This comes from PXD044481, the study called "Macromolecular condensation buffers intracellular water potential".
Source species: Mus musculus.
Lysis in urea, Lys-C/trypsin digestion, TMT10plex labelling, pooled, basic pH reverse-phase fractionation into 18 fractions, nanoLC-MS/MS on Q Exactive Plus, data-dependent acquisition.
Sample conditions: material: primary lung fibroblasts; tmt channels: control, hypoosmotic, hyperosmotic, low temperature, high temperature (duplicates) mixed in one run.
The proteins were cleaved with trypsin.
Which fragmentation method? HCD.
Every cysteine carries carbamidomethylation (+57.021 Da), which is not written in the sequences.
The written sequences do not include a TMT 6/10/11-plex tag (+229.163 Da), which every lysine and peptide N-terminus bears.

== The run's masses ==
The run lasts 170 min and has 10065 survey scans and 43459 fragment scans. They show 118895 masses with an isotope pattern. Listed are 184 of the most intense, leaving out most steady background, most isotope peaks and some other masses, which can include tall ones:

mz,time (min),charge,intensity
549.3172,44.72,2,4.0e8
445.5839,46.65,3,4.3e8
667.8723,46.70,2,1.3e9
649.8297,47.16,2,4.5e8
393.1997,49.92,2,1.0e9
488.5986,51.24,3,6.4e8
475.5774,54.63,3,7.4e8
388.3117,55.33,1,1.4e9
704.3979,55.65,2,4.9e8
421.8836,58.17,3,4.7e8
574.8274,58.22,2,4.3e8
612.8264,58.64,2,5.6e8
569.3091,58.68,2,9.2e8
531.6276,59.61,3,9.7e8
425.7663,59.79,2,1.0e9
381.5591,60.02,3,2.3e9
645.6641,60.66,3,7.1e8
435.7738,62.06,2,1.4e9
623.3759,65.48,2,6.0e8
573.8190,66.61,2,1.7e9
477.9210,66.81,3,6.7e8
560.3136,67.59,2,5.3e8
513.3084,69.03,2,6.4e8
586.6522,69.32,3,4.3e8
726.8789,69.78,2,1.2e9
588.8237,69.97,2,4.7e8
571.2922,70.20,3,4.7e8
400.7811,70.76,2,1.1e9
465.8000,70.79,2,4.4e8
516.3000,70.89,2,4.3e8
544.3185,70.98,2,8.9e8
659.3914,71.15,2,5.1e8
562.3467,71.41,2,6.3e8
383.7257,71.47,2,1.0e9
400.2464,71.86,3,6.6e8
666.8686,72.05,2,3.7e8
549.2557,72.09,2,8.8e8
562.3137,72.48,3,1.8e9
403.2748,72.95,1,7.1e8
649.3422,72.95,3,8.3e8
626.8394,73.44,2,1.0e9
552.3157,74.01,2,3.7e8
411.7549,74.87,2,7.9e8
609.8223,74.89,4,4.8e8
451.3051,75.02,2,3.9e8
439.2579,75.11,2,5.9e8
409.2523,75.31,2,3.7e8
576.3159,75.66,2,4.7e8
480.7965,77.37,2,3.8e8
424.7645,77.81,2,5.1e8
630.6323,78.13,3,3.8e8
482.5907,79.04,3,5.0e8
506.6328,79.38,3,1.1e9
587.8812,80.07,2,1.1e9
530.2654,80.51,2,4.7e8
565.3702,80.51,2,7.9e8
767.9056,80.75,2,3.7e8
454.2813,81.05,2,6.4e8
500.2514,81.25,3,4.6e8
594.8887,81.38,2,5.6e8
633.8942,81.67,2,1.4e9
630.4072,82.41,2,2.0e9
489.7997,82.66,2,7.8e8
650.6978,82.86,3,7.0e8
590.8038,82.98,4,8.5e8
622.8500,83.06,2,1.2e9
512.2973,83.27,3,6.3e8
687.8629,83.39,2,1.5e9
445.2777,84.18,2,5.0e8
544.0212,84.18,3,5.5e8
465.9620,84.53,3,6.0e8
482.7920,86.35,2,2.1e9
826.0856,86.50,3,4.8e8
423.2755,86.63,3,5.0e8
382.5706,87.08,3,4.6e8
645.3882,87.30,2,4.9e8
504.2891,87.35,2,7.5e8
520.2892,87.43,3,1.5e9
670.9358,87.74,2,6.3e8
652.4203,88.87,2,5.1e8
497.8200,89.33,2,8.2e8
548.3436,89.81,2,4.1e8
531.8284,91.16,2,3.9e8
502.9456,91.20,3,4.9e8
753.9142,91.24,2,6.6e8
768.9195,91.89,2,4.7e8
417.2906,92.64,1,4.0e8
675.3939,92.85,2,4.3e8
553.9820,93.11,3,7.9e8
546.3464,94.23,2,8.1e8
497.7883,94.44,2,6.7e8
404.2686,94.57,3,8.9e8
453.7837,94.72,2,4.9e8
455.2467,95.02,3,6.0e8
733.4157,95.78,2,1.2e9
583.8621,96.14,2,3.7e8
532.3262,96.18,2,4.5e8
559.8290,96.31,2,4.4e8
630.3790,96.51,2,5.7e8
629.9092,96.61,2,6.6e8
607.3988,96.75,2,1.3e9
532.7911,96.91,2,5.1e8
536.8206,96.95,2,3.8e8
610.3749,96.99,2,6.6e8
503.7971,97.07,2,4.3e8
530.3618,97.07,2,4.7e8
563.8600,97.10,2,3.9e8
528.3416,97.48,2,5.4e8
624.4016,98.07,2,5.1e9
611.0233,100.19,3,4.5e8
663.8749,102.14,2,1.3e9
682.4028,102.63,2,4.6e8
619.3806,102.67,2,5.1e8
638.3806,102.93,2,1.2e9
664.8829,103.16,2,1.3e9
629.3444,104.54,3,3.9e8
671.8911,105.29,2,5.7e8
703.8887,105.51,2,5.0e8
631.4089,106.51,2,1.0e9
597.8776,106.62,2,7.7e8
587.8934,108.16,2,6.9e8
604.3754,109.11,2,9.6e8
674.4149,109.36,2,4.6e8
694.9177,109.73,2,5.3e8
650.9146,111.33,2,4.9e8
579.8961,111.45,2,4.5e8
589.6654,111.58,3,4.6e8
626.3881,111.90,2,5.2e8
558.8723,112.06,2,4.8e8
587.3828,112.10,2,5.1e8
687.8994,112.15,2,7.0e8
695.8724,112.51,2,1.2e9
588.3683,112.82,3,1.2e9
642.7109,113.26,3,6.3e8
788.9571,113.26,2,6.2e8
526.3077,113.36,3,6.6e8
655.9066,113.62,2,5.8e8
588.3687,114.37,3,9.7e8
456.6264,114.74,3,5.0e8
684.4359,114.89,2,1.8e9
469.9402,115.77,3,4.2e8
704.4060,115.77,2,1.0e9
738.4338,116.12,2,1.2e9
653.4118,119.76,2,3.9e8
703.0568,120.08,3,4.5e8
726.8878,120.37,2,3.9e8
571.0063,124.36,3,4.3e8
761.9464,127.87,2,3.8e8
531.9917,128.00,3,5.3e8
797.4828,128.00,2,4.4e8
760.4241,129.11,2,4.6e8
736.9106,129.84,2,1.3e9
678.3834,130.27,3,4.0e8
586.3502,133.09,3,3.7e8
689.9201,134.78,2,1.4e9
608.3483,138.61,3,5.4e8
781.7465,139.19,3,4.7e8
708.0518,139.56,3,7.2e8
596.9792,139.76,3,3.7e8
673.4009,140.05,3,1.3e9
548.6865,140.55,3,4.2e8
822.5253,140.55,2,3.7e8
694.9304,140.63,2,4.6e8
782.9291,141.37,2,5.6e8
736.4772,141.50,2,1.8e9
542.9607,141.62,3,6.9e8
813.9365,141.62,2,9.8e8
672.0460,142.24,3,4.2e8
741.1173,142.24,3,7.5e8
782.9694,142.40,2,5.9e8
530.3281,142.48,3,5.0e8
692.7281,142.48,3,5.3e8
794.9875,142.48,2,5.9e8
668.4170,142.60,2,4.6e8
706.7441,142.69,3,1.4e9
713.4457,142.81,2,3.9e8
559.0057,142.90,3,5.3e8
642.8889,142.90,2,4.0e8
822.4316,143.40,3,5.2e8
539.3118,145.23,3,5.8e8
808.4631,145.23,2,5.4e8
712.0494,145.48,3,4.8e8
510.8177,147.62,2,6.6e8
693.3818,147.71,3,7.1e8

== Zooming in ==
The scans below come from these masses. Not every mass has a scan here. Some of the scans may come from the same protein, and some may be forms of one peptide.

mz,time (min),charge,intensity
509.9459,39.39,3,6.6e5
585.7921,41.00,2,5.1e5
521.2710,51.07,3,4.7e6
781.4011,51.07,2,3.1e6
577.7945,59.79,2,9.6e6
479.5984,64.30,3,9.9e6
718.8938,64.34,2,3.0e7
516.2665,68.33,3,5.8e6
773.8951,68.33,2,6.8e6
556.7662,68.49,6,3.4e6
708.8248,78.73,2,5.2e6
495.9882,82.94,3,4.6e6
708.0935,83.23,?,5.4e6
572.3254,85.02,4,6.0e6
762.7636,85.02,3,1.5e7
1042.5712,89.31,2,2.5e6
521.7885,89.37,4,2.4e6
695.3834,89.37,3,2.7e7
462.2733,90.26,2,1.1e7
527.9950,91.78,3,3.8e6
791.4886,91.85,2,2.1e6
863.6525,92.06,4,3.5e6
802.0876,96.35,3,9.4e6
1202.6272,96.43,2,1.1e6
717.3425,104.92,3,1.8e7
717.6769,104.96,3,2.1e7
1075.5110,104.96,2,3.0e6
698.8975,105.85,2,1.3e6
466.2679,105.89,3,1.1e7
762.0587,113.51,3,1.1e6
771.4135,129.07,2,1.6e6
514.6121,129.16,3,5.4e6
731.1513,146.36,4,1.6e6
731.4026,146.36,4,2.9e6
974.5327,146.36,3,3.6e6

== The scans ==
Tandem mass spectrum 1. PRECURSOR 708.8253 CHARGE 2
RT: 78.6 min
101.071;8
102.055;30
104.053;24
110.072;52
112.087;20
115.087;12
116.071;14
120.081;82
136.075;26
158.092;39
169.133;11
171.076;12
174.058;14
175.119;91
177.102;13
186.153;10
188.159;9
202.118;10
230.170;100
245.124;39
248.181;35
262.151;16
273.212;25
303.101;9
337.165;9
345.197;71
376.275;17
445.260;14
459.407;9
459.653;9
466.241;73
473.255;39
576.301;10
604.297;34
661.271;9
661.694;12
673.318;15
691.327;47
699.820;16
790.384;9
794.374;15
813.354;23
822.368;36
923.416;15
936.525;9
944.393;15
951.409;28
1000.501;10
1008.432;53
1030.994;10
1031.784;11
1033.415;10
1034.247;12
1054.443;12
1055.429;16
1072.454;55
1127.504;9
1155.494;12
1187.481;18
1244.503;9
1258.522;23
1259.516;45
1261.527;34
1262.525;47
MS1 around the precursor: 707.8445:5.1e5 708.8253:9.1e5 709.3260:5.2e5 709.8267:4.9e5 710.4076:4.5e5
First choice: DQMSMEGFSR
Confidence in the match: 99%
Alternatives: none found
Protein: 1-phosphatidylinositol 4,5-bisphosphate phosphodiesterase beta-3 (Plcb3, P51432)
Assignments:
175.119: y1
262.151: y2
466.241: y4
813.354: y7
944.393: y8
1072.454: y9
345.197: b1
473.255: b2
604.297: b3
691.327: b4
822.368: b5
951.409: b6
1008.432: b7
1155.494: b8
158.092: y1-NH3
245.124: y2-NH3
1054.443: y9-H2O
1055.429: y9-NH3
673.318: b4-H2O
445.260: a2
576.301: a3
794.374: a5
923.416: a6
1127.504: a8
699.820: parent-H2O++
101.071: imm. Q
102.055: imm. E
104.053: imm. M
112.087: imm. R-NH3
120.081: imm. F
230.170: cleaved tag

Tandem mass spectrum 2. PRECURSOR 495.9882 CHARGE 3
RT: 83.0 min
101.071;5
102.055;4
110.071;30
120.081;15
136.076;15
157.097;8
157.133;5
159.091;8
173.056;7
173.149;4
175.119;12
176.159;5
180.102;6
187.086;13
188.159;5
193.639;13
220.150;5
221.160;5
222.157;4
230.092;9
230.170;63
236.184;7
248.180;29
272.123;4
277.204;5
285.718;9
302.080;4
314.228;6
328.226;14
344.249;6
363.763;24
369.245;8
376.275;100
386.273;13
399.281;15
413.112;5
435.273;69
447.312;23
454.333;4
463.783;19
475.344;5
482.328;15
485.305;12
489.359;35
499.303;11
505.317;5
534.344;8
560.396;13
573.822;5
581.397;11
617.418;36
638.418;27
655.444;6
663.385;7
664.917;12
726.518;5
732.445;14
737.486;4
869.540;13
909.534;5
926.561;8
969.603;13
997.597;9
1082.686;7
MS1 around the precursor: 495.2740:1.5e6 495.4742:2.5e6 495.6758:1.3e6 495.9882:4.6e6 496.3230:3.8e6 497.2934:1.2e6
First choice: RIVGVDGAIK
Confidence in the match: 99%
Alternatives: none found
Protein: E3 ubiquitin-protein ligase HECTD1 (Hectd1, Q69ZR2)
Assignments:
376.275: y1
489.359: y2
560.396: y3
617.418: y4
732.445: y5
386.273: b1
193.639: b1++
655.444: b4
328.226: b4++
869.540: b6
435.273: b6++
926.561: b7
463.783: b7++
997.597: b8
499.303: b8++
1082.686: y9-H2O
482.328: b2-NH3
581.397: b3-NH3
638.418: b4-NH3
737.486: b5-NH3
369.245: b5-NH3++
909.534: b7-NH3
969.603: a8
157.097: int VG
173.056: int DG
272.123: int GVD
230.170: cleaved tag

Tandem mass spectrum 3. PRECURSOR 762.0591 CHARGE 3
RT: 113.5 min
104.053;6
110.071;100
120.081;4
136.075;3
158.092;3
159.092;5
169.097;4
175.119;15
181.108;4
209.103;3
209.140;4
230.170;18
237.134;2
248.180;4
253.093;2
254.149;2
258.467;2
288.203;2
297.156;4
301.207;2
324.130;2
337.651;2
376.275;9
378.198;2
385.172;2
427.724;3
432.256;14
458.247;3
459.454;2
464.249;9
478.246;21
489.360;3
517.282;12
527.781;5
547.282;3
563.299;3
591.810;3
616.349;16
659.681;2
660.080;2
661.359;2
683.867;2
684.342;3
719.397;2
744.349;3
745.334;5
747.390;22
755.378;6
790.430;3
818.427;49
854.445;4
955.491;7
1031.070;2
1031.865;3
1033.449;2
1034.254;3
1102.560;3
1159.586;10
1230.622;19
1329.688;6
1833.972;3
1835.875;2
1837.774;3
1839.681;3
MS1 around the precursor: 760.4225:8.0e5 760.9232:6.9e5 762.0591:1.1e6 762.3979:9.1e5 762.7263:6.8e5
First choice: ATDVMAHVAGFTVAHDVSAR
Confidence in the match: 99%
Alternatives: none found
Protein: Oxaloacetate tautomerase Fahd2a, mitochondrial (Fahd2a, Q3TC72)
Assignments:
175.119: y1
432.256: y4
547.282: y5
684.342: y6
755.378: y7
854.445: y8
427.724: y8++
1102.560: y10
1159.586: y11
1230.622: y12
301.207: b1
517.282: b3
616.349: b4
747.390: b5
818.427: b6
955.491: b7
478.246: b7++
527.781: b8++
563.299: b9++
591.810: b10++
1329.688: b11
158.092: y1-NH3
719.397: a5
790.430: a6
181.108: int AH-CO
209.103: int AH
209.140: int HV-CO
237.134: int HV
253.093: int HD
324.130: int AHD
104.053: imm. M
110.071: imm. H
120.081: imm. F
230.170: cleaved tag

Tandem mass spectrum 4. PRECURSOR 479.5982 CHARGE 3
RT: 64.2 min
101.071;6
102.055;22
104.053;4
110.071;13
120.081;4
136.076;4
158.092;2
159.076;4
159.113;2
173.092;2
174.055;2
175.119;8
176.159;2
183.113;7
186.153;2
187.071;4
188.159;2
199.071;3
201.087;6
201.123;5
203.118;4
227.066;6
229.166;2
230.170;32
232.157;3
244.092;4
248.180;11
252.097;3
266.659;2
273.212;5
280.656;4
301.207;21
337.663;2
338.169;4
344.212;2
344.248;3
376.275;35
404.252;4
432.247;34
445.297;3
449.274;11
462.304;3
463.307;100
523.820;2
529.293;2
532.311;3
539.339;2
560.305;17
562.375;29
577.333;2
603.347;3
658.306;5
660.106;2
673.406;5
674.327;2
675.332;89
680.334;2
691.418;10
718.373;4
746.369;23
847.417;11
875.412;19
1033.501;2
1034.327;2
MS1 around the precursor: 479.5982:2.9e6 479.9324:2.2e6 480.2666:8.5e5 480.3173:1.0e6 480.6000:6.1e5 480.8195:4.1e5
First choice: AMQDAEVSK
Confidence in the match: 99%
Alternatives: none found
Protein: Stress-70 protein, mitochondrial (Hspa9, P38647)
Assignments:
376.275: y1
463.307: y2
232.157: y2++
562.375: y3
691.418: y4
301.207: b1
432.247: b2
560.305: b3
675.332: b4
746.369: b5
875.412: b6
445.297: y2-H2O
673.406: y4-H2O
658.306: b4-NH3
273.212: a1
404.252: a2
532.311: a3
718.373: a5
847.417: a6
159.076: int DA-CO
173.092: int AE-CO
187.071: int DA
201.087: int AE
244.092: int QD
101.071: imm. Q
102.055: imm. E
104.053: imm. M
230.170: cleaved tag

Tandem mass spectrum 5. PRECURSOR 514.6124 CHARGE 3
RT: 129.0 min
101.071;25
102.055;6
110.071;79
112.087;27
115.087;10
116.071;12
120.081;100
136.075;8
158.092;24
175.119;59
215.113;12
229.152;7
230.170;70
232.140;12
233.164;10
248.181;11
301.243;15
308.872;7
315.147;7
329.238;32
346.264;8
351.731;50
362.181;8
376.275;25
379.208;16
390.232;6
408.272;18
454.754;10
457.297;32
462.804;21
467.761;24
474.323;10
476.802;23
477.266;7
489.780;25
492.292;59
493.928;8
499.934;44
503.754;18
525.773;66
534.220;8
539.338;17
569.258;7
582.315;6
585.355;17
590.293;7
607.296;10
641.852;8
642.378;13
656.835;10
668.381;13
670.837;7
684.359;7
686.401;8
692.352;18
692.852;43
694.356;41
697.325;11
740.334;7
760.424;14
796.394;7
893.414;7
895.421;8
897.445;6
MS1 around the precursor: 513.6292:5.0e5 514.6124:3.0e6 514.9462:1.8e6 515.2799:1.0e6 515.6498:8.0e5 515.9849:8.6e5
First choice: VQQTVQDLFGR + a sodium ion in place of a proton (+21.982 Da) (site open)
Confidence in the match: 90%
Alternatives: none found
Protein: Stress-70 protein, mitochondrial (Hspa9, P38647)
Assignments:
175.119: y1
232.140: y2
379.208: y3
492.292: y4
607.296: y10++
329.238: b1
457.297: b2
585.355: b3
686.401: b4
158.092: y1-NH3
215.113: y2-NH3
362.181: y3-NH3
740.334: y6-NH3
301.243: a1
101.071: imm. Q
112.087: imm. R-NH3
120.081: imm. F
230.170: cleaved tag

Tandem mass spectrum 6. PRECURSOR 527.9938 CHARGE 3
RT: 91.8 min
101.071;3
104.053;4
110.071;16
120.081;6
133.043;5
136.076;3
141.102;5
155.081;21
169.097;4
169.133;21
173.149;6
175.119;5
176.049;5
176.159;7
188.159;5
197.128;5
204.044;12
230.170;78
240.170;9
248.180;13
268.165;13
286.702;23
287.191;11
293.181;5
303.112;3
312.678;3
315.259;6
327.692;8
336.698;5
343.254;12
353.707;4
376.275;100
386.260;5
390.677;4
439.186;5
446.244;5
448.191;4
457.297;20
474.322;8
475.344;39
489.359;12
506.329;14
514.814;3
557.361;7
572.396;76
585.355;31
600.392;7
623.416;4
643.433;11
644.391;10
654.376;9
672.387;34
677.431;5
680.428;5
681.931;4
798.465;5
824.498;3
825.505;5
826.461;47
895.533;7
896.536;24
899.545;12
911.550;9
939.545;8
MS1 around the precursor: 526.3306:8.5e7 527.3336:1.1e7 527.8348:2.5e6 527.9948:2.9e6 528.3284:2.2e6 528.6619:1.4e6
First choice: LNQSPGLAPVK
Confidence in the match: 99%
Alternatives: none found
Protein: Activity-dependent neuroprotector homeobox protein (Adnp, Q9Z103)
Assignments:
376.275: y1
475.344: y2
572.396: y3
286.702: y3++
643.433: y4
343.254: b1
457.297: b2
585.355: b3
672.387: b4
826.461: b6
939.545: b7
654.376: b4-H2O
315.259: a1
557.361: a3
644.391: a4
798.465: a6
911.550: a7
141.102: int AP-CO
155.081: int PG
169.097: int AP
169.133: int PV-CO
197.128: int PV
268.165: int PGL
101.071: imm. Q
230.170: cleaved tag

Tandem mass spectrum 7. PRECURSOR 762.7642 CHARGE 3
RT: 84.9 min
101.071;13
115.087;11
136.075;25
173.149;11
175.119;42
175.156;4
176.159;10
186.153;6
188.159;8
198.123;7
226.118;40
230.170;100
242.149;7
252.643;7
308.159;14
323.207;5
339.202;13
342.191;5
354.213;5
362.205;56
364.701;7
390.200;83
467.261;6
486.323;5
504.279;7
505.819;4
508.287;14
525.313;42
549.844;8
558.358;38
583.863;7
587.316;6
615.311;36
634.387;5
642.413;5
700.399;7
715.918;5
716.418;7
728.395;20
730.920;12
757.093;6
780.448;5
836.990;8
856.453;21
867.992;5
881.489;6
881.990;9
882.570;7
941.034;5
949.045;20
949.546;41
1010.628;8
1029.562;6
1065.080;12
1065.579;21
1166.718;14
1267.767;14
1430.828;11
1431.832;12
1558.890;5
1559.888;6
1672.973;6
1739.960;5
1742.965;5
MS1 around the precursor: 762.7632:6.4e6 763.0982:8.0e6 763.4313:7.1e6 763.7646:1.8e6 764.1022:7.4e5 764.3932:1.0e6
First choice: CPQLQYTGVQKPGPVR
Confidence in the match: 99%
Alternatives: none found
Protein: Latent-transforming growth factor beta-binding protein 3 (Ltbp3, Q61810)
Assignments:
175.119: y1
525.313: y5
882.570: y6
1010.628: y7
505.819: y7++
1166.718: y9
583.863: y9++
1267.767: y10
634.387: y10++
1430.828: y11
715.918: y11++
1558.890: y12
949.045: y15++
390.200: b1
615.311: b3
728.395: b4
856.453: b5
881.489: b11++
354.213: y3-NH3
508.287: y5-NH3
362.205: a1
587.316: a3
700.399: a4
757.093: parent-NH3+++
198.123: int PQ-CO
226.118: int PQ
242.149: int QL
339.202: int PQL
467.261: int PQLQ
486.323: int QK
642.413: int GVQK
101.071: imm. Q
136.075: imm. Y
230.170: cleaved tag
716.418: y11++ 13C
881.990: b11++ 13C
949.546: y15++ 13C
1431.832: y11 13C
1559.888: y12 13C

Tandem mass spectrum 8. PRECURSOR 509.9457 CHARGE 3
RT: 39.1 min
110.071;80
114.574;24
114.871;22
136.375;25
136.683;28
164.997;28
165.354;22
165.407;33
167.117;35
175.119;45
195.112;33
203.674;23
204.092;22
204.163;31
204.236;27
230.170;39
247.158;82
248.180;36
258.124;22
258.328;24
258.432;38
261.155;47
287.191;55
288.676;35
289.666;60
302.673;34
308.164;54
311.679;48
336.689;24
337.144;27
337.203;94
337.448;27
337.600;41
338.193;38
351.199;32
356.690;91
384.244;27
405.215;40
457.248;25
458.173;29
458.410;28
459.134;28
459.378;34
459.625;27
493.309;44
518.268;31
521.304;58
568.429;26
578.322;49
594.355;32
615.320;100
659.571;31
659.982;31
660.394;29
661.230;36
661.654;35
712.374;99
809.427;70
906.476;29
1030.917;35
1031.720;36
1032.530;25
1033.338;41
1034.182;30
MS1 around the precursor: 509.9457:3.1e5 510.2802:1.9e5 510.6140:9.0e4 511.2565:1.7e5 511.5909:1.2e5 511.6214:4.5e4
First choice: GPHTPPPPGAAGSR
Confidence in the match: 99%
Alternatives: none found
Protein: Protein Noxp20 (Fam114a1, Q9D281)
Assignments:
175.119: y1
518.268: y6
615.320: y7
308.164: y7++
712.374: y8
356.690: y8++
809.427: y9
405.215: y9++
906.476: y10
287.191: b1
384.244: b2
521.304: b3
261.155: b3++
311.679: b4++
302.673: b4-H2O++
351.199: b5-H2O++
493.309: a3
110.071: imm. H
230.170: cleaved tag

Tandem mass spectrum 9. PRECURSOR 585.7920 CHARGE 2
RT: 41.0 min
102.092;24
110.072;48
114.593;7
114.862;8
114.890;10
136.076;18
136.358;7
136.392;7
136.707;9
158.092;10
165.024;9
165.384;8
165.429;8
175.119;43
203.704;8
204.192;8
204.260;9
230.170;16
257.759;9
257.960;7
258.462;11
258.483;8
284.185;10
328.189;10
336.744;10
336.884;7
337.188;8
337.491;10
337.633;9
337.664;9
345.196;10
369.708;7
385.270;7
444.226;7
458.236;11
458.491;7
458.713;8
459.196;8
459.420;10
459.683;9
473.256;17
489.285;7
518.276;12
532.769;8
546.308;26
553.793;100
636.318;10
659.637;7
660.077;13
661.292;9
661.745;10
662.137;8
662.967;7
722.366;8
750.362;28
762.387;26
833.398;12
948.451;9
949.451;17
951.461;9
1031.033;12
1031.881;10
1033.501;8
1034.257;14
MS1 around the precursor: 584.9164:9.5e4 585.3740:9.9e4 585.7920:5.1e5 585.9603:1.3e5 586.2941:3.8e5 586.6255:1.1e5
First choice: DGAYNM(+15.99)VR
Confidence in the match: 98%
Alternatives: none found
Protein: Rho family-interacting cell polarization regulator 1 (Ripor1, Q68FE6)
Assignments:
175.119: y1
345.196: b1
473.256: b3
636.318: b4
750.362: b5
158.092: y1-NH3
762.387: y7-CH4SO
833.398: b6-CH4SO
722.366: a5
553.793: parent-CH4SO++
136.076: imm. Y
230.170: cleaved tag

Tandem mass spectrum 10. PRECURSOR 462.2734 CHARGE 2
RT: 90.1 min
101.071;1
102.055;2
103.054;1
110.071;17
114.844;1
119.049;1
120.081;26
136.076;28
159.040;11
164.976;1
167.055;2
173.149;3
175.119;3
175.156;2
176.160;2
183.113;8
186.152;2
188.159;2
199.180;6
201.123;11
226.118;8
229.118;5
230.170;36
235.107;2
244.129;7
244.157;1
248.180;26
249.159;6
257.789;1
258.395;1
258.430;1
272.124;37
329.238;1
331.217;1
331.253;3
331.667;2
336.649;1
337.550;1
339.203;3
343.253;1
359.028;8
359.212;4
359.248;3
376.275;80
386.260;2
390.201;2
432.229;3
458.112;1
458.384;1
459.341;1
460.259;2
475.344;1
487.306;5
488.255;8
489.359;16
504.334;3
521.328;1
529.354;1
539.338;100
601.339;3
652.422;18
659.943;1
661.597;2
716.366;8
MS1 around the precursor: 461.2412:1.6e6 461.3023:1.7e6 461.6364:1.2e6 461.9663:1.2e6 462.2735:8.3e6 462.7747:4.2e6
First choice: no confident match

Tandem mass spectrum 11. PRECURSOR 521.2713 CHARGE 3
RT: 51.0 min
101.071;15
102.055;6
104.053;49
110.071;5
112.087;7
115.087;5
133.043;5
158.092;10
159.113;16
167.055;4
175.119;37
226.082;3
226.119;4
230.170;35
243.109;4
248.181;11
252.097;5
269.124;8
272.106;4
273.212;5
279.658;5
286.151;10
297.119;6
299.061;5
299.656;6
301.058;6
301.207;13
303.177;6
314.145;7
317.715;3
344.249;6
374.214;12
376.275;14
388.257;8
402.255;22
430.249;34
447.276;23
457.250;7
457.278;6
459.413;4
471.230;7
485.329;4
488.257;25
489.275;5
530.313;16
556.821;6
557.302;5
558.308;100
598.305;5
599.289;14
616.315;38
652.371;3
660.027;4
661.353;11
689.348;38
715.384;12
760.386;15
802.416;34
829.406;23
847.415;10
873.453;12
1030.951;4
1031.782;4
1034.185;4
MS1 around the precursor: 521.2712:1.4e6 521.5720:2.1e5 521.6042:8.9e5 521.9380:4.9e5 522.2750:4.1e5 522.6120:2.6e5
First choice: AEQMASVQNAQR
Confidence in the match: 99%
Alternatives: none found
Protein: Tight junction protein 2 (Tjp2, Q9Z0U1)
Assignments:
175.119: y1
303.177: y2
374.214: y3
488.257: y4
616.315: y5
715.384: y6
802.416: y7
873.453: y8
301.207: b1
430.249: b2
558.308: b3
689.348: b4
760.386: b5
847.415: b6
158.092: y1-NH3
286.151: y2-NH3
471.230: y4-NH3
599.289: y5-NH3
829.406: b6-H2O
273.212: a1
402.255: a2
530.313: a3
661.353: a4
243.109: int QN
314.145: int QNA
101.071: imm. Q
102.055: imm. E
104.053: imm. M
112.087: imm. R-NH3
230.170: cleaved tag

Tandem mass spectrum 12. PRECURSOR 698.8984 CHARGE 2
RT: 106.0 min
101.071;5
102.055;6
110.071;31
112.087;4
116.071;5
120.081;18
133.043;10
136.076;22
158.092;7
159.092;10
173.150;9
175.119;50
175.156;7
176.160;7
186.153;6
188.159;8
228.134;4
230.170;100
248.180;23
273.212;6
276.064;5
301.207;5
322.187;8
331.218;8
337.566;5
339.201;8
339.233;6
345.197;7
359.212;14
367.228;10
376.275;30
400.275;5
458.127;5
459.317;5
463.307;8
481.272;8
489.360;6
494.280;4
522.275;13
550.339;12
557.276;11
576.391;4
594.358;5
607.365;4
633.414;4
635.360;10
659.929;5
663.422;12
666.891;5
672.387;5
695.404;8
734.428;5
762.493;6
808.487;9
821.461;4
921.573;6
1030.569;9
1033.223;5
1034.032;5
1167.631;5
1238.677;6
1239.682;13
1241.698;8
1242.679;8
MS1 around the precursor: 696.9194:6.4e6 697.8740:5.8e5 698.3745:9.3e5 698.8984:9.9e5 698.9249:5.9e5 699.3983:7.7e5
First choice: HNITLLWDR
Confidence in the match: 99%
Alternatives: none found
Protein: Mitochondrial disaggregase (Clpb, Q60649)
Assignments:
175.119: y1
1030.569: y8
367.228: b1
481.272: b2
594.358: b3
695.404: b4
808.487: b5
921.573: b6
158.092: y1-NH3
339.201: b4-H2O++
339.233: a1
110.071: imm. H
112.087: imm. R-NH3
159.092: imm. W
230.170: cleaved tag
Probably co-isolated: EYIVSSLK, 2+, precursor 698.92. Ions: y1 376.275, y2 489.360, b2 522.275, y3 576.391, b3 635.360, y4 663.422, b4 734.428, y5 762.493, b5 821.461

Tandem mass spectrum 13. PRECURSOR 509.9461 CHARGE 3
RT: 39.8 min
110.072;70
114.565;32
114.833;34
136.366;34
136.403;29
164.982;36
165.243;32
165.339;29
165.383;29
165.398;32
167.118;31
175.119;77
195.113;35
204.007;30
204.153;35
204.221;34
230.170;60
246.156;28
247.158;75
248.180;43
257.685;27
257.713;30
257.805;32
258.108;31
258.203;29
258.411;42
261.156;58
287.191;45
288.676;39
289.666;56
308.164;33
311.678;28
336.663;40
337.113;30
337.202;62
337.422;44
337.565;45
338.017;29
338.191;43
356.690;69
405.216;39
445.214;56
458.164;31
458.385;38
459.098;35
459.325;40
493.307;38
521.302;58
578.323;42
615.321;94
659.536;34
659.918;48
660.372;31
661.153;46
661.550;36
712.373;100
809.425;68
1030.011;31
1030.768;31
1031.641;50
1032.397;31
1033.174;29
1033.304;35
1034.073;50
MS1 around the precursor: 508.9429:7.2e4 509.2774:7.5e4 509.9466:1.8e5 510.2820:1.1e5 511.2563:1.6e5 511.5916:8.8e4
The same precursor as scan 8. Shared peaks include that scan's b4++, y1, y7, y7++, y8, y8++, y9 and y9++.
First choice: GPHTPPPPGAAGSR
Confidence in the match: 99%
Alternatives: none found
Protein: Protein Noxp20 (Fam114a1, Q9D281)
Assignments:
175.119: y1
615.321: y7
308.164: y7++
712.373: y8
356.690: y8++
809.425: y9
405.216: y9++
287.191: b1
521.302: b3
261.156: b3++
311.678: b4++
493.307: a3
110.072: imm. H
230.170: cleaved tag

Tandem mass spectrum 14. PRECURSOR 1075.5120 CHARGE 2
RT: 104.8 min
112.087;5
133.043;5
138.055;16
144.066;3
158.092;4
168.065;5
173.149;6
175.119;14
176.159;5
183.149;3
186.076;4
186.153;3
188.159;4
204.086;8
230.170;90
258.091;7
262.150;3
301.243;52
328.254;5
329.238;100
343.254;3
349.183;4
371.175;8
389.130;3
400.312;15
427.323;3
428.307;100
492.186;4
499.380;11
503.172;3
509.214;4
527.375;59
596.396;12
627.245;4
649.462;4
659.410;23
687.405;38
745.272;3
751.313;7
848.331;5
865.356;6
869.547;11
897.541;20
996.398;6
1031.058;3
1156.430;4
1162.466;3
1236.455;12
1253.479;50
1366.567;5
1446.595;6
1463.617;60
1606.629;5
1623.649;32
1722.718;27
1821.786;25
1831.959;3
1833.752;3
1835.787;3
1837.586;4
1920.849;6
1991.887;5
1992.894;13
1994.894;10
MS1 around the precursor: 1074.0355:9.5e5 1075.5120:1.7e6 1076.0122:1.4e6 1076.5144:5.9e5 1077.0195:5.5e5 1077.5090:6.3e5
First choice: VVVCPLPCMNGGQCSSR
Confidence in the match: 99%
Alternatives: none found
Protein: Latent-transforming growth factor beta-binding protein 3 (Ltbp3, Q61810)
Assignments:
175.119: y1
262.150: y2
349.183: y3
509.214: y4
751.313: y7
865.356: y8
996.398: y9
1156.430: y10
1253.479: y11
627.245: y11++
1366.567: y12
1463.617: y13
1623.649: y14
1722.718: y15
1821.786: y16
329.238: b1
428.307: b2
527.375: b3
687.405: b4
897.541: b6
158.092: y1-NH3
492.186: y4-NH3
848.331: y8-NH3
1236.455: y11-NH3
1446.595: y13-NH3
1606.629: y14-NH3
301.243: a1
400.312: a2
499.380: a3
659.410: a4
869.547: a6
258.091: int CP
371.175: int CPL
389.130: int PCM
503.172: int PCMN
112.087: imm. R-NH3
133.043: imm. C(cam)
230.170: cleaved tag

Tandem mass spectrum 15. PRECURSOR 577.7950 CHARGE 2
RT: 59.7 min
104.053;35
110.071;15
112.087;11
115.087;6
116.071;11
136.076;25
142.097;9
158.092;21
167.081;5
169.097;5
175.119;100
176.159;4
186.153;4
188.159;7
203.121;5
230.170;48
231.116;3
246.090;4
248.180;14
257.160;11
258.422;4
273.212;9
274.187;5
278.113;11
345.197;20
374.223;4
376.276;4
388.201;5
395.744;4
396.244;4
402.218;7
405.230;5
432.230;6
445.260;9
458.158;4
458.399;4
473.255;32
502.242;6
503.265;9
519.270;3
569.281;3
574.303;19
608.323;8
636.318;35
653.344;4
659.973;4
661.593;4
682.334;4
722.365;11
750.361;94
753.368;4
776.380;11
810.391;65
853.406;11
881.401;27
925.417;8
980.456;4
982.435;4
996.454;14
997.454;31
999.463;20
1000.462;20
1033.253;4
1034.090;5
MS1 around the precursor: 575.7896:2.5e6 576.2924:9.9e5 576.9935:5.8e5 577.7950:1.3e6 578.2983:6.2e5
Compared with scan 9, the neutral mass is about 15.99 Da lighter. Shared peaks include scan 9's b1, b3, b4, b5 and y1.
First choice: DGAYNMVR
Confidence in the match: 99%
Alternatives: none found
Protein: Rho family-interacting cell polarization regulator 1 (Ripor1, Q68FE6)
Assignments:
175.119: y1
274.187: y2
405.230: y3
519.270: y4
682.334: y5
753.368: y6
810.391: y7
345.197: b1
402.218: b2
473.255: b3
636.318: b4
750.361: b5
881.401: b6
158.092: y1-NH3
257.160: y2-NH3
388.201: y3-NH3
502.242: y4-NH3
374.223: a2
445.260: a3
608.323: a4
722.365: a5
853.406: a6
569.281: parent-NH3++
203.121: int MV-CO
231.116: int MV
246.090: int NM
278.113: int YN
104.053: imm. M
112.087: imm. R-NH3
136.076: imm. Y
230.170: cleaved tag

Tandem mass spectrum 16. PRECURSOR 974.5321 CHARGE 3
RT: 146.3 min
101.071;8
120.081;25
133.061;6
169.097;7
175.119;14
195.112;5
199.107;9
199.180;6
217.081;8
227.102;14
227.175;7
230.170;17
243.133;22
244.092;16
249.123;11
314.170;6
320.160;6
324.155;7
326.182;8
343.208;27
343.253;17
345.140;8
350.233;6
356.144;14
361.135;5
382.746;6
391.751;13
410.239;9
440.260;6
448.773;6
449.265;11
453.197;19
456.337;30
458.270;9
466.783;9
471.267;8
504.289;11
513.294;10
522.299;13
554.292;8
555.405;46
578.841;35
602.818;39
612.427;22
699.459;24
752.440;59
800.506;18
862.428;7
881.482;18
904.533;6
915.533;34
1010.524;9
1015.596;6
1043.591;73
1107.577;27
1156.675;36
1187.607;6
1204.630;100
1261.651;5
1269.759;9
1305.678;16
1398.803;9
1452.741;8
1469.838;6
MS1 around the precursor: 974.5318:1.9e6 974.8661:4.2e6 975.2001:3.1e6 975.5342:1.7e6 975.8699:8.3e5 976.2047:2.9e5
First choice: LLVGSTDQLLEAFTPPEEPALQPAR
Confidence in the match: 99%
Alternatives: none found
Protein: Ribosome biogenesis protein BOP1 (Bop1, P97452)
Assignments:
175.119: y1
343.208: y3
471.267: y4
752.440: y7
881.482: y8
1010.524: y9
1107.577: y10
554.292: y10++
1204.630: y11
602.818: y11++
1305.678: y12
1452.741: y13
343.253: b1
456.337: b2
555.405: b3
612.427: b4
699.459: b5
800.506: b6
915.533: b7
1043.591: b8
1156.675: b9
1269.759: b10
1398.803: b11
1469.838: b12
326.182: y3-NH3
1187.607: y11-NH3
1015.596: a8
169.097: int PA
195.112: int PP
199.107: int TP
199.180: int LL-CO
217.081: int TD
227.102: int PE
227.175: int LL
243.133: int LE
244.092: int DQ
249.123: int FT
314.170: int LEA
320.160: int AFT
324.155: int PPE
345.140: int TDQ
356.144: int PEE
361.135: int GSTD
410.239: int PALQ
453.197: int PPEE
101.071: imm. Q
120.081: imm. F
230.170: cleaved tag

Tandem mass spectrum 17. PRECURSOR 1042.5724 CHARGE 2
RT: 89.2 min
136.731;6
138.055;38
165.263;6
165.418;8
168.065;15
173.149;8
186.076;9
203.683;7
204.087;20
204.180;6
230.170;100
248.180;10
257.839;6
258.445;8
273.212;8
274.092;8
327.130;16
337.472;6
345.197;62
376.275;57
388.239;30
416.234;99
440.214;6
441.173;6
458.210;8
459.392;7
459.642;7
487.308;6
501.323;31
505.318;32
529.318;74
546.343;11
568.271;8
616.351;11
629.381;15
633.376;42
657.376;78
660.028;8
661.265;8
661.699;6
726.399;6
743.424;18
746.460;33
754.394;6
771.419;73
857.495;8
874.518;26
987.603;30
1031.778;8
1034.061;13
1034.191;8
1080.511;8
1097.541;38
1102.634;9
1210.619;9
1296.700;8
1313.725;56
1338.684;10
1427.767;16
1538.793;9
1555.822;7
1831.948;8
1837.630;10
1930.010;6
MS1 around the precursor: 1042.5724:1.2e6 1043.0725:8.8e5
First choice: DAIQNPNDIQLQEK
Confidence in the match: 99%
Alternatives: none found
Protein: CYFIP-related Rac1 interactor A (Cyria, Q8BHZ0)
Assignments:
376.275: y1
505.318: y2
633.376: y3
746.460: y4
874.518: y5
987.603: y6
1102.634: y7
1313.725: y9
1427.767: y10
1555.822: y11
345.197: b1
416.234: b2
529.318: b3
657.376: b4
771.419: b5
1097.541: b8
1210.619: b9
1338.684: b10
487.308: y2-H2O
616.351: y3-NH3
857.495: y5-NH3
1296.700: y9-NH3
1538.793: y11-NH3
754.394: b5-NH3
1080.511: b8-NH3
388.239: a2
501.323: a3
629.381: a4
743.424: a5
1034.061: parent-NH3++
327.130: int PND
440.214: int PNDI
441.173: int NPND
568.271: int PNDIQ
230.170: cleaved tag

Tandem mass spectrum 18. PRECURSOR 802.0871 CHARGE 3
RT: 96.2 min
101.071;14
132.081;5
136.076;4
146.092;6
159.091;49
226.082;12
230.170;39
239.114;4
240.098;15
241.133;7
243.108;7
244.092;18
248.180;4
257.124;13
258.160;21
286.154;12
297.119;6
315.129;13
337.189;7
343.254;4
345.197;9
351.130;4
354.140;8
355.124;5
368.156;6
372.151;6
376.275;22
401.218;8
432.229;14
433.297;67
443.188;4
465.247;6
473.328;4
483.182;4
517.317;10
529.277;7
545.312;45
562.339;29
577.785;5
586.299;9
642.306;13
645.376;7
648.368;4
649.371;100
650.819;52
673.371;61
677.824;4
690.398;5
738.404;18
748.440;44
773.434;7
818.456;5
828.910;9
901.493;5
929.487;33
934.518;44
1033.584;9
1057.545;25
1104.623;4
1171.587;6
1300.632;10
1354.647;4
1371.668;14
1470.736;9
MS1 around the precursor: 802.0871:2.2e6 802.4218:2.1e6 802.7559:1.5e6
First choice: DSIQQQQNEAVWVSEGK
Confidence in the match: 99%
Alternatives: none found
Protein: Tight junction protein 2 (Tjp2, Q9Z0U1)
Assignments:
376.275: y1
433.297: y2
562.339: y3
649.371: y4
748.440: y5
934.518: y6
1033.584: y7
1104.623: y8
345.197: b1
432.229: b2
545.312: b3
673.371: b4
929.487: b6
1057.545: b7
1171.587: b8
1300.632: b9
1371.668: b10
1470.736: b11
1354.647: b10-NH3
517.317: a3
645.376: a4
901.493: a6
226.082: int NE-H2O
243.108: int QN
244.092: int NE
257.124: int QQ
258.160: int VW-CO
286.154: int VW
297.119: int NEA-H2O
315.129: int NEA
354.140: int QNE-H2O
372.151: int QNE
443.188: int QNEA
101.071: imm. Q
159.091: imm. W
230.170: cleaved tag

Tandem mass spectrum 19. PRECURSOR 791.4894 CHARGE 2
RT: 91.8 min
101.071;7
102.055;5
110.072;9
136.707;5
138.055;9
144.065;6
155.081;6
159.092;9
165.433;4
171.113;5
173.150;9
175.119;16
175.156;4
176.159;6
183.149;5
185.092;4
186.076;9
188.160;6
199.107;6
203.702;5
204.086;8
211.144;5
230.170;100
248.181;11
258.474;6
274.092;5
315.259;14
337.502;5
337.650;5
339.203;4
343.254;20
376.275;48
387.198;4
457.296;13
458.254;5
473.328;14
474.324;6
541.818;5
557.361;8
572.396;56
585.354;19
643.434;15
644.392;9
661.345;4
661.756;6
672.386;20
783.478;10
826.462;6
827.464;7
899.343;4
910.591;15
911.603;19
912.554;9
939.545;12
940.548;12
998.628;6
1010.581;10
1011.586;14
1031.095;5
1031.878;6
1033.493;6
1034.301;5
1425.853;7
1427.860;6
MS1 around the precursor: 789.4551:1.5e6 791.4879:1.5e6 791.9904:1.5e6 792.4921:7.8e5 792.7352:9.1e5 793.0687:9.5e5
Same neutral mass as scan 6, in a different charge state and at about the same time. The peaks in common include that scan's b2, b3, b4, b6, b7, y1, y3 and y4.
First choice: LNQSPGLAPVK
Confidence in the match: 99%
Alternatives: none found
Protein: Activity-dependent neuroprotector homeobox protein (Adnp, Q9Z103)
Assignments:
376.275: y1
572.396: y3
643.434: y4
910.591: y7
343.254: b1
457.296: b2
585.354: b3
672.386: b4
826.462: b6
939.545: b7
1010.581: b8
315.259: a1
557.361: a3
644.392: a4
339.203: int PGLA
101.071: imm. Q
230.170: cleaved tag
940.548: b7 13C

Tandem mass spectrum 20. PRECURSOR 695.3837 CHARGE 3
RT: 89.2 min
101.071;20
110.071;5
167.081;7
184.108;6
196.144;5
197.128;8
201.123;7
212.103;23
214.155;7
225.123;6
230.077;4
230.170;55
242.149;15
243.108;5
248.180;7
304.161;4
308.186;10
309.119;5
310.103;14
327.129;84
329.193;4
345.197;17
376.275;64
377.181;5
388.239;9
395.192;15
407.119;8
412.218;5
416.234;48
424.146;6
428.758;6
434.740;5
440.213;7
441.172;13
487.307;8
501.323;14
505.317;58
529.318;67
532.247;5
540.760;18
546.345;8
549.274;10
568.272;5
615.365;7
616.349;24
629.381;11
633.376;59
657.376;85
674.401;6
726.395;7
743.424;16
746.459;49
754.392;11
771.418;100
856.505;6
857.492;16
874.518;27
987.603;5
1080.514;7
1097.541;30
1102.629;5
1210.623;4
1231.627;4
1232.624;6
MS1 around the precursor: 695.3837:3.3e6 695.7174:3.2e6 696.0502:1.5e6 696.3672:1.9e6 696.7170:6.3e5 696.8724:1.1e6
The same neutral mass as scan 17, at another charge and at about the same time. The peaks in common include scan 17's b9, y1, y2, y3, y4, y5, y6 and y7.
First choice: DAIQNPNDIQLQEK
Confidence in the match: 99%
Alternatives: none found
Protein: CYFIP-related Rac1 interactor A (Cyria, Q8BHZ0)
Assignments:
376.275: y1
505.317: y2
633.376: y3
746.459: y4
874.518: y5
987.603: y6
1102.629: y7
345.197: b1
416.234: b2
529.318: b3
657.376: b4
771.418: b5
1097.541: b8
1210.623: b9
487.307: y2-H2O
615.365: y3-H2O
616.349: y3-NH3
308.186: y3-H2O++
856.505: y5-H2O
857.492: y5-NH3
428.758: y5-H2O++
754.392: b5-NH3
1080.514: b8-NH3
388.239: a2
501.323: a3
629.381: a4
743.424: a5
184.108: int NP-CO
212.103: int NP
214.155: int IQ-CO
230.077: int ND
242.149: int IQ
243.108: int QN
327.129: int PND
440.213: int PNDI
441.172: int NPND
568.272: int PNDIQ
101.071: imm. Q
230.170: cleaved tag

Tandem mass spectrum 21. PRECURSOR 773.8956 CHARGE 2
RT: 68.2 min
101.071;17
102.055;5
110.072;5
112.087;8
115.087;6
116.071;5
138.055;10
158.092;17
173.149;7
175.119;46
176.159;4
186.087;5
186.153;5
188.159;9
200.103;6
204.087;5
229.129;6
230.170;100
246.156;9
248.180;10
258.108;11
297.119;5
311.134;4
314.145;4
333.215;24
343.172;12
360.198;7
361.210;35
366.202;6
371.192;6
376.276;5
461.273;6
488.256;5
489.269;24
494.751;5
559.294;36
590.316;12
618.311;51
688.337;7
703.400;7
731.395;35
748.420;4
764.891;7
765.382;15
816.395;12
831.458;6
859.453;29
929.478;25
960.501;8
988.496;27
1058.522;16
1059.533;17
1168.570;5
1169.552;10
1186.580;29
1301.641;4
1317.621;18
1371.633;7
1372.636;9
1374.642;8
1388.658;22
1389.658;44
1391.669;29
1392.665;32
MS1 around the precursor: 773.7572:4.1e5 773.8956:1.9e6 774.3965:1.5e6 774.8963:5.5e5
First choice: MQELQEAQNAR
Confidence in the match: 99%
Alternatives: none found
Protein: Tight junction protein 2 (Tjp2, Q9Z0U1)
Assignments:
175.119: y1
246.156: y2
360.198: y3
488.256: y4
559.294: y5
688.337: y6
816.395: y7
929.478: y8
1058.522: y9
1186.580: y10
361.210: b1
489.269: b2
618.311: b3
731.395: b4
859.453: b5
988.496: b6
1059.533: b7
1301.641: b9
158.092: y1-NH3
229.129: y2-NH3
343.172: y3-NH3
1168.570: y10-H2O
1169.552: y10-NH3
333.215: a1
461.273: a2
590.316: a3
703.400: a4
831.458: a5
960.501: a6
764.891: parent-H2O++
765.382: parent-NH3++
186.087: int NA
200.103: int AQ
258.108: int QE
314.145: int AQN
371.192: int QEL
101.071: imm. Q
102.055: imm. E
112.087: imm. R-NH3
230.170: cleaved tag

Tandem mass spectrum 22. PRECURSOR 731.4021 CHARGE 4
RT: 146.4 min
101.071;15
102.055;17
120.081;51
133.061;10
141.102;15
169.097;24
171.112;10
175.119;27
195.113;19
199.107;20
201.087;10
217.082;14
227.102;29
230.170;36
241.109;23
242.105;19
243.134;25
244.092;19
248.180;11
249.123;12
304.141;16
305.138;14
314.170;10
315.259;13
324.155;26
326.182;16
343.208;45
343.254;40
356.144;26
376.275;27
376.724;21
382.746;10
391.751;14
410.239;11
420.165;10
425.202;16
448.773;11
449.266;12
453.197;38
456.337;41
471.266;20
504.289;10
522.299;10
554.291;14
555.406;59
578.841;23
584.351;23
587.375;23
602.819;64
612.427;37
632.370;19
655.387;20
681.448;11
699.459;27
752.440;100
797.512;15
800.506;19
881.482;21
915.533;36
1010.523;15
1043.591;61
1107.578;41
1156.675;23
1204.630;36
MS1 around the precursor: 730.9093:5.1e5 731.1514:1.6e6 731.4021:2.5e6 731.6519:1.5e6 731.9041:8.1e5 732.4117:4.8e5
First choice: LLVGSTDQLLEAFTPPEEPALQPAR with an M+1 precursor
Confidence in the match: 99%
Alternatives: none found
Protein: Ribosome biogenesis protein BOP1 (Bop1, P97452)
Assignments:
175.119: y1
343.208: y3
471.266: y4
584.351: y5
655.387: y6
752.440: y7
376.724: y7++
881.482: y8
1010.523: y9
1107.578: y10
554.291: y10++
1204.630: y11
602.819: y11++
343.254: b1
456.337: b2
555.406: b3
612.427: b4
699.459: b5
800.506: b6
915.533: b7
1043.591: b8
1156.675: b9
326.182: y3-NH3
681.448: b5-H2O
315.259: a1
141.102: int PA-CO
169.097: int PA
171.112: int TP-CO
195.113: int PP
199.107: int TP
201.087: int EA
217.082: int TD
227.102: int PE
243.134: int LE
244.092: int DQ
249.123: int FT
314.170: int LEA
324.155: int PPE
356.144: int PEE
410.239: int PALQ
425.202: int TPPE
453.197: int PPEE
101.071: imm. Q
102.055: imm. E
120.081: imm. F
230.170: cleaved tag

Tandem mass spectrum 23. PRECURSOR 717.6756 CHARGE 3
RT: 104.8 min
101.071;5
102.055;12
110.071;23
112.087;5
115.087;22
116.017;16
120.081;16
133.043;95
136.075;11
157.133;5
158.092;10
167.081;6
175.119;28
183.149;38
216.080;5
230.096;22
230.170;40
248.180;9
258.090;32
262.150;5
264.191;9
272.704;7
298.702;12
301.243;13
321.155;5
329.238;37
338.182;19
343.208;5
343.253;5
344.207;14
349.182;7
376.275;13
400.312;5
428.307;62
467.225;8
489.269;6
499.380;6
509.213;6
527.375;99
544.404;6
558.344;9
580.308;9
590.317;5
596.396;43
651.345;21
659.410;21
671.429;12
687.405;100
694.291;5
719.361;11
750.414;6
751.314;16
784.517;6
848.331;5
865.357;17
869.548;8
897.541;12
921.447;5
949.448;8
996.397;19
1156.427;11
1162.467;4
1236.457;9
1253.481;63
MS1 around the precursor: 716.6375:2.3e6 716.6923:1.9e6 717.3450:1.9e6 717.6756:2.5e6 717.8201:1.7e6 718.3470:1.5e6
First choice: VVVCPLPCMNGGQCSSR with an M+1 precursor
Confidence in the match: 99%
Alternatives: none found
Protein: Latent-transforming growth factor beta-binding protein 3 (Ltbp3, Q61810)
Assignments:
175.119: y1
262.150: y2
349.182: y3
509.213: y4
694.291: y6
751.314: y7
865.357: y8
996.397: y9
1156.427: y10
1253.481: y11
329.238: b1
428.307: b2
527.375: b3
687.405: b4
897.541: b6
158.092: y1-NH3
848.331: y8-NH3
1236.457: y11-NH3
301.243: a1
400.312: a2
499.380: a3
659.410: a4
869.548: a6
230.096: int CP-CO
258.090: int CP
101.071: imm. Q
112.087: imm. R-NH3
133.043: imm. C(cam)
230.170: cleaved tag

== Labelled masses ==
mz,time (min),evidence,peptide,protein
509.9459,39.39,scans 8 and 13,GPHTPPPPGAAGSR,Fam114a1
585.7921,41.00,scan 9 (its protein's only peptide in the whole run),DGAYNM(+15.99)VR,Ripor1 (rests on one peptide)
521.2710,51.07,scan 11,AEQMASVQNAQR,Tjp2
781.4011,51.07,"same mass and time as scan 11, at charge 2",AEQMASVQNAQR,Tjp2
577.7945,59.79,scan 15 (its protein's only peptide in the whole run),DGAYNMVR,Ripor1 (rests on one peptide)
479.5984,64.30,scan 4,AMQDAEVSK,Hspa9
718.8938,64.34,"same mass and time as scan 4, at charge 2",AMQDAEVSK,Hspa9
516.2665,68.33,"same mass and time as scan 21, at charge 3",MQELQEAQNAR,Tjp2
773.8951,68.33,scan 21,MQELQEAQNAR,Tjp2
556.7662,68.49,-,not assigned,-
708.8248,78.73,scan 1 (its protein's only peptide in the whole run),DQMSMEGFSR,Plcb3 (rests on one peptide)
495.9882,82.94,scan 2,RIVGVDGAIK,Hectd1
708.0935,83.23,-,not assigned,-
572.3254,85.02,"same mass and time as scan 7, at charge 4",CPQLQYTGVQKPGPVR,Ltbp3
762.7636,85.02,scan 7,CPQLQYTGVQKPGPVR,Ltbp3
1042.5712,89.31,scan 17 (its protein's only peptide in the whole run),DAIQNPNDIQLQEK,Cyria (rests on one peptide)
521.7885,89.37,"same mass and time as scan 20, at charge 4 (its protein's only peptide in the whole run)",DAIQNPNDIQLQEK,Cyria (rests on one peptide)
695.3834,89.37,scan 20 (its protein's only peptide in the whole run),DAIQNPNDIQLQEK,Cyria (rests on one peptide)
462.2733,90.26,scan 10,not assigned,-
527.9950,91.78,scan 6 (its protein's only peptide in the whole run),LNQSPGLAPVK,Adnp (rests on one peptide)
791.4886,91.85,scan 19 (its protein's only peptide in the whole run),LNQSPGLAPVK,Adnp (rests on one peptide)
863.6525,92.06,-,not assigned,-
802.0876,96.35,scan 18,DSIQQQQNEAVWVSEGK,Tjp2
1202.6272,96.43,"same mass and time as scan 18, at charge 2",DSIQQQQNEAVWVSEGK,Tjp2
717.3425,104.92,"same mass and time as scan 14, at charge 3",VVVCPLPCMNGGQCSSR,Ltbp3
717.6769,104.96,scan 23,VVVCPLPCMNGGQCSSR with an M+1 precursor,Ltbp3
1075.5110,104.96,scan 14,VVVCPLPCMNGGQCSSR,Ltbp3
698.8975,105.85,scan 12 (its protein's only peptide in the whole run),HNITLLWDR,Clpb (rests on one peptide)
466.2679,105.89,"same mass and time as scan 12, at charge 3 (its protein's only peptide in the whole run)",HNITLLWDR,Clpb (rests on one peptide)
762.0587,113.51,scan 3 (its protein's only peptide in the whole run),ATDVMAHVAGFTVAHDVSAR,Fahd2a (rests on one peptide)
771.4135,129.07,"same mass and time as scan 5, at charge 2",VQQTVQDLFGR with a sodium ion in place of a proton (+21.982 Da) (unlocalised),Hspa9
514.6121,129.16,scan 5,"VQQTVQDLFGR plus a sodium ion in place of a proton (+21.982 Da), site not determined",Hspa9
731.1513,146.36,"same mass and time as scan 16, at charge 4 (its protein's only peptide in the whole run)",LLVGSTDQLLEAFTPPEEPALQPAR,Bop1 (rests on one peptide)
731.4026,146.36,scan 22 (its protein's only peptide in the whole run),LLVGSTDQLLEAFTPPEEPALQPAR with an M+1 precursor,Bop1 (rests on one peptide)
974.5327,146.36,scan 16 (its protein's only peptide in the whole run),LLVGSTDQLLEAFTPPEEPALQPAR,Bop1 (rests on one peptide)

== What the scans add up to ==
- Scans 4 and 5: 2 peptides of Stress-70 protein, mitochondrial (Hspa9, P38647). These scans cover residues 369-377 and 395-405 of its 679 residues.
- Scans 7, 14 and 23: 2 peptides of Latent-transforming growth factor beta-binding protein 3 (Ltbp3, Q61810). These scans cover residues 107-123 and 316-331 of its 1253 residues.
- Scans 11, 18 and 21: 3 peptides of Tight junction protein 2 (Tjp2, Q9Z0U1). These scans cover residues 645-656, 855-871 and 1074-1084 of its 1167 residues.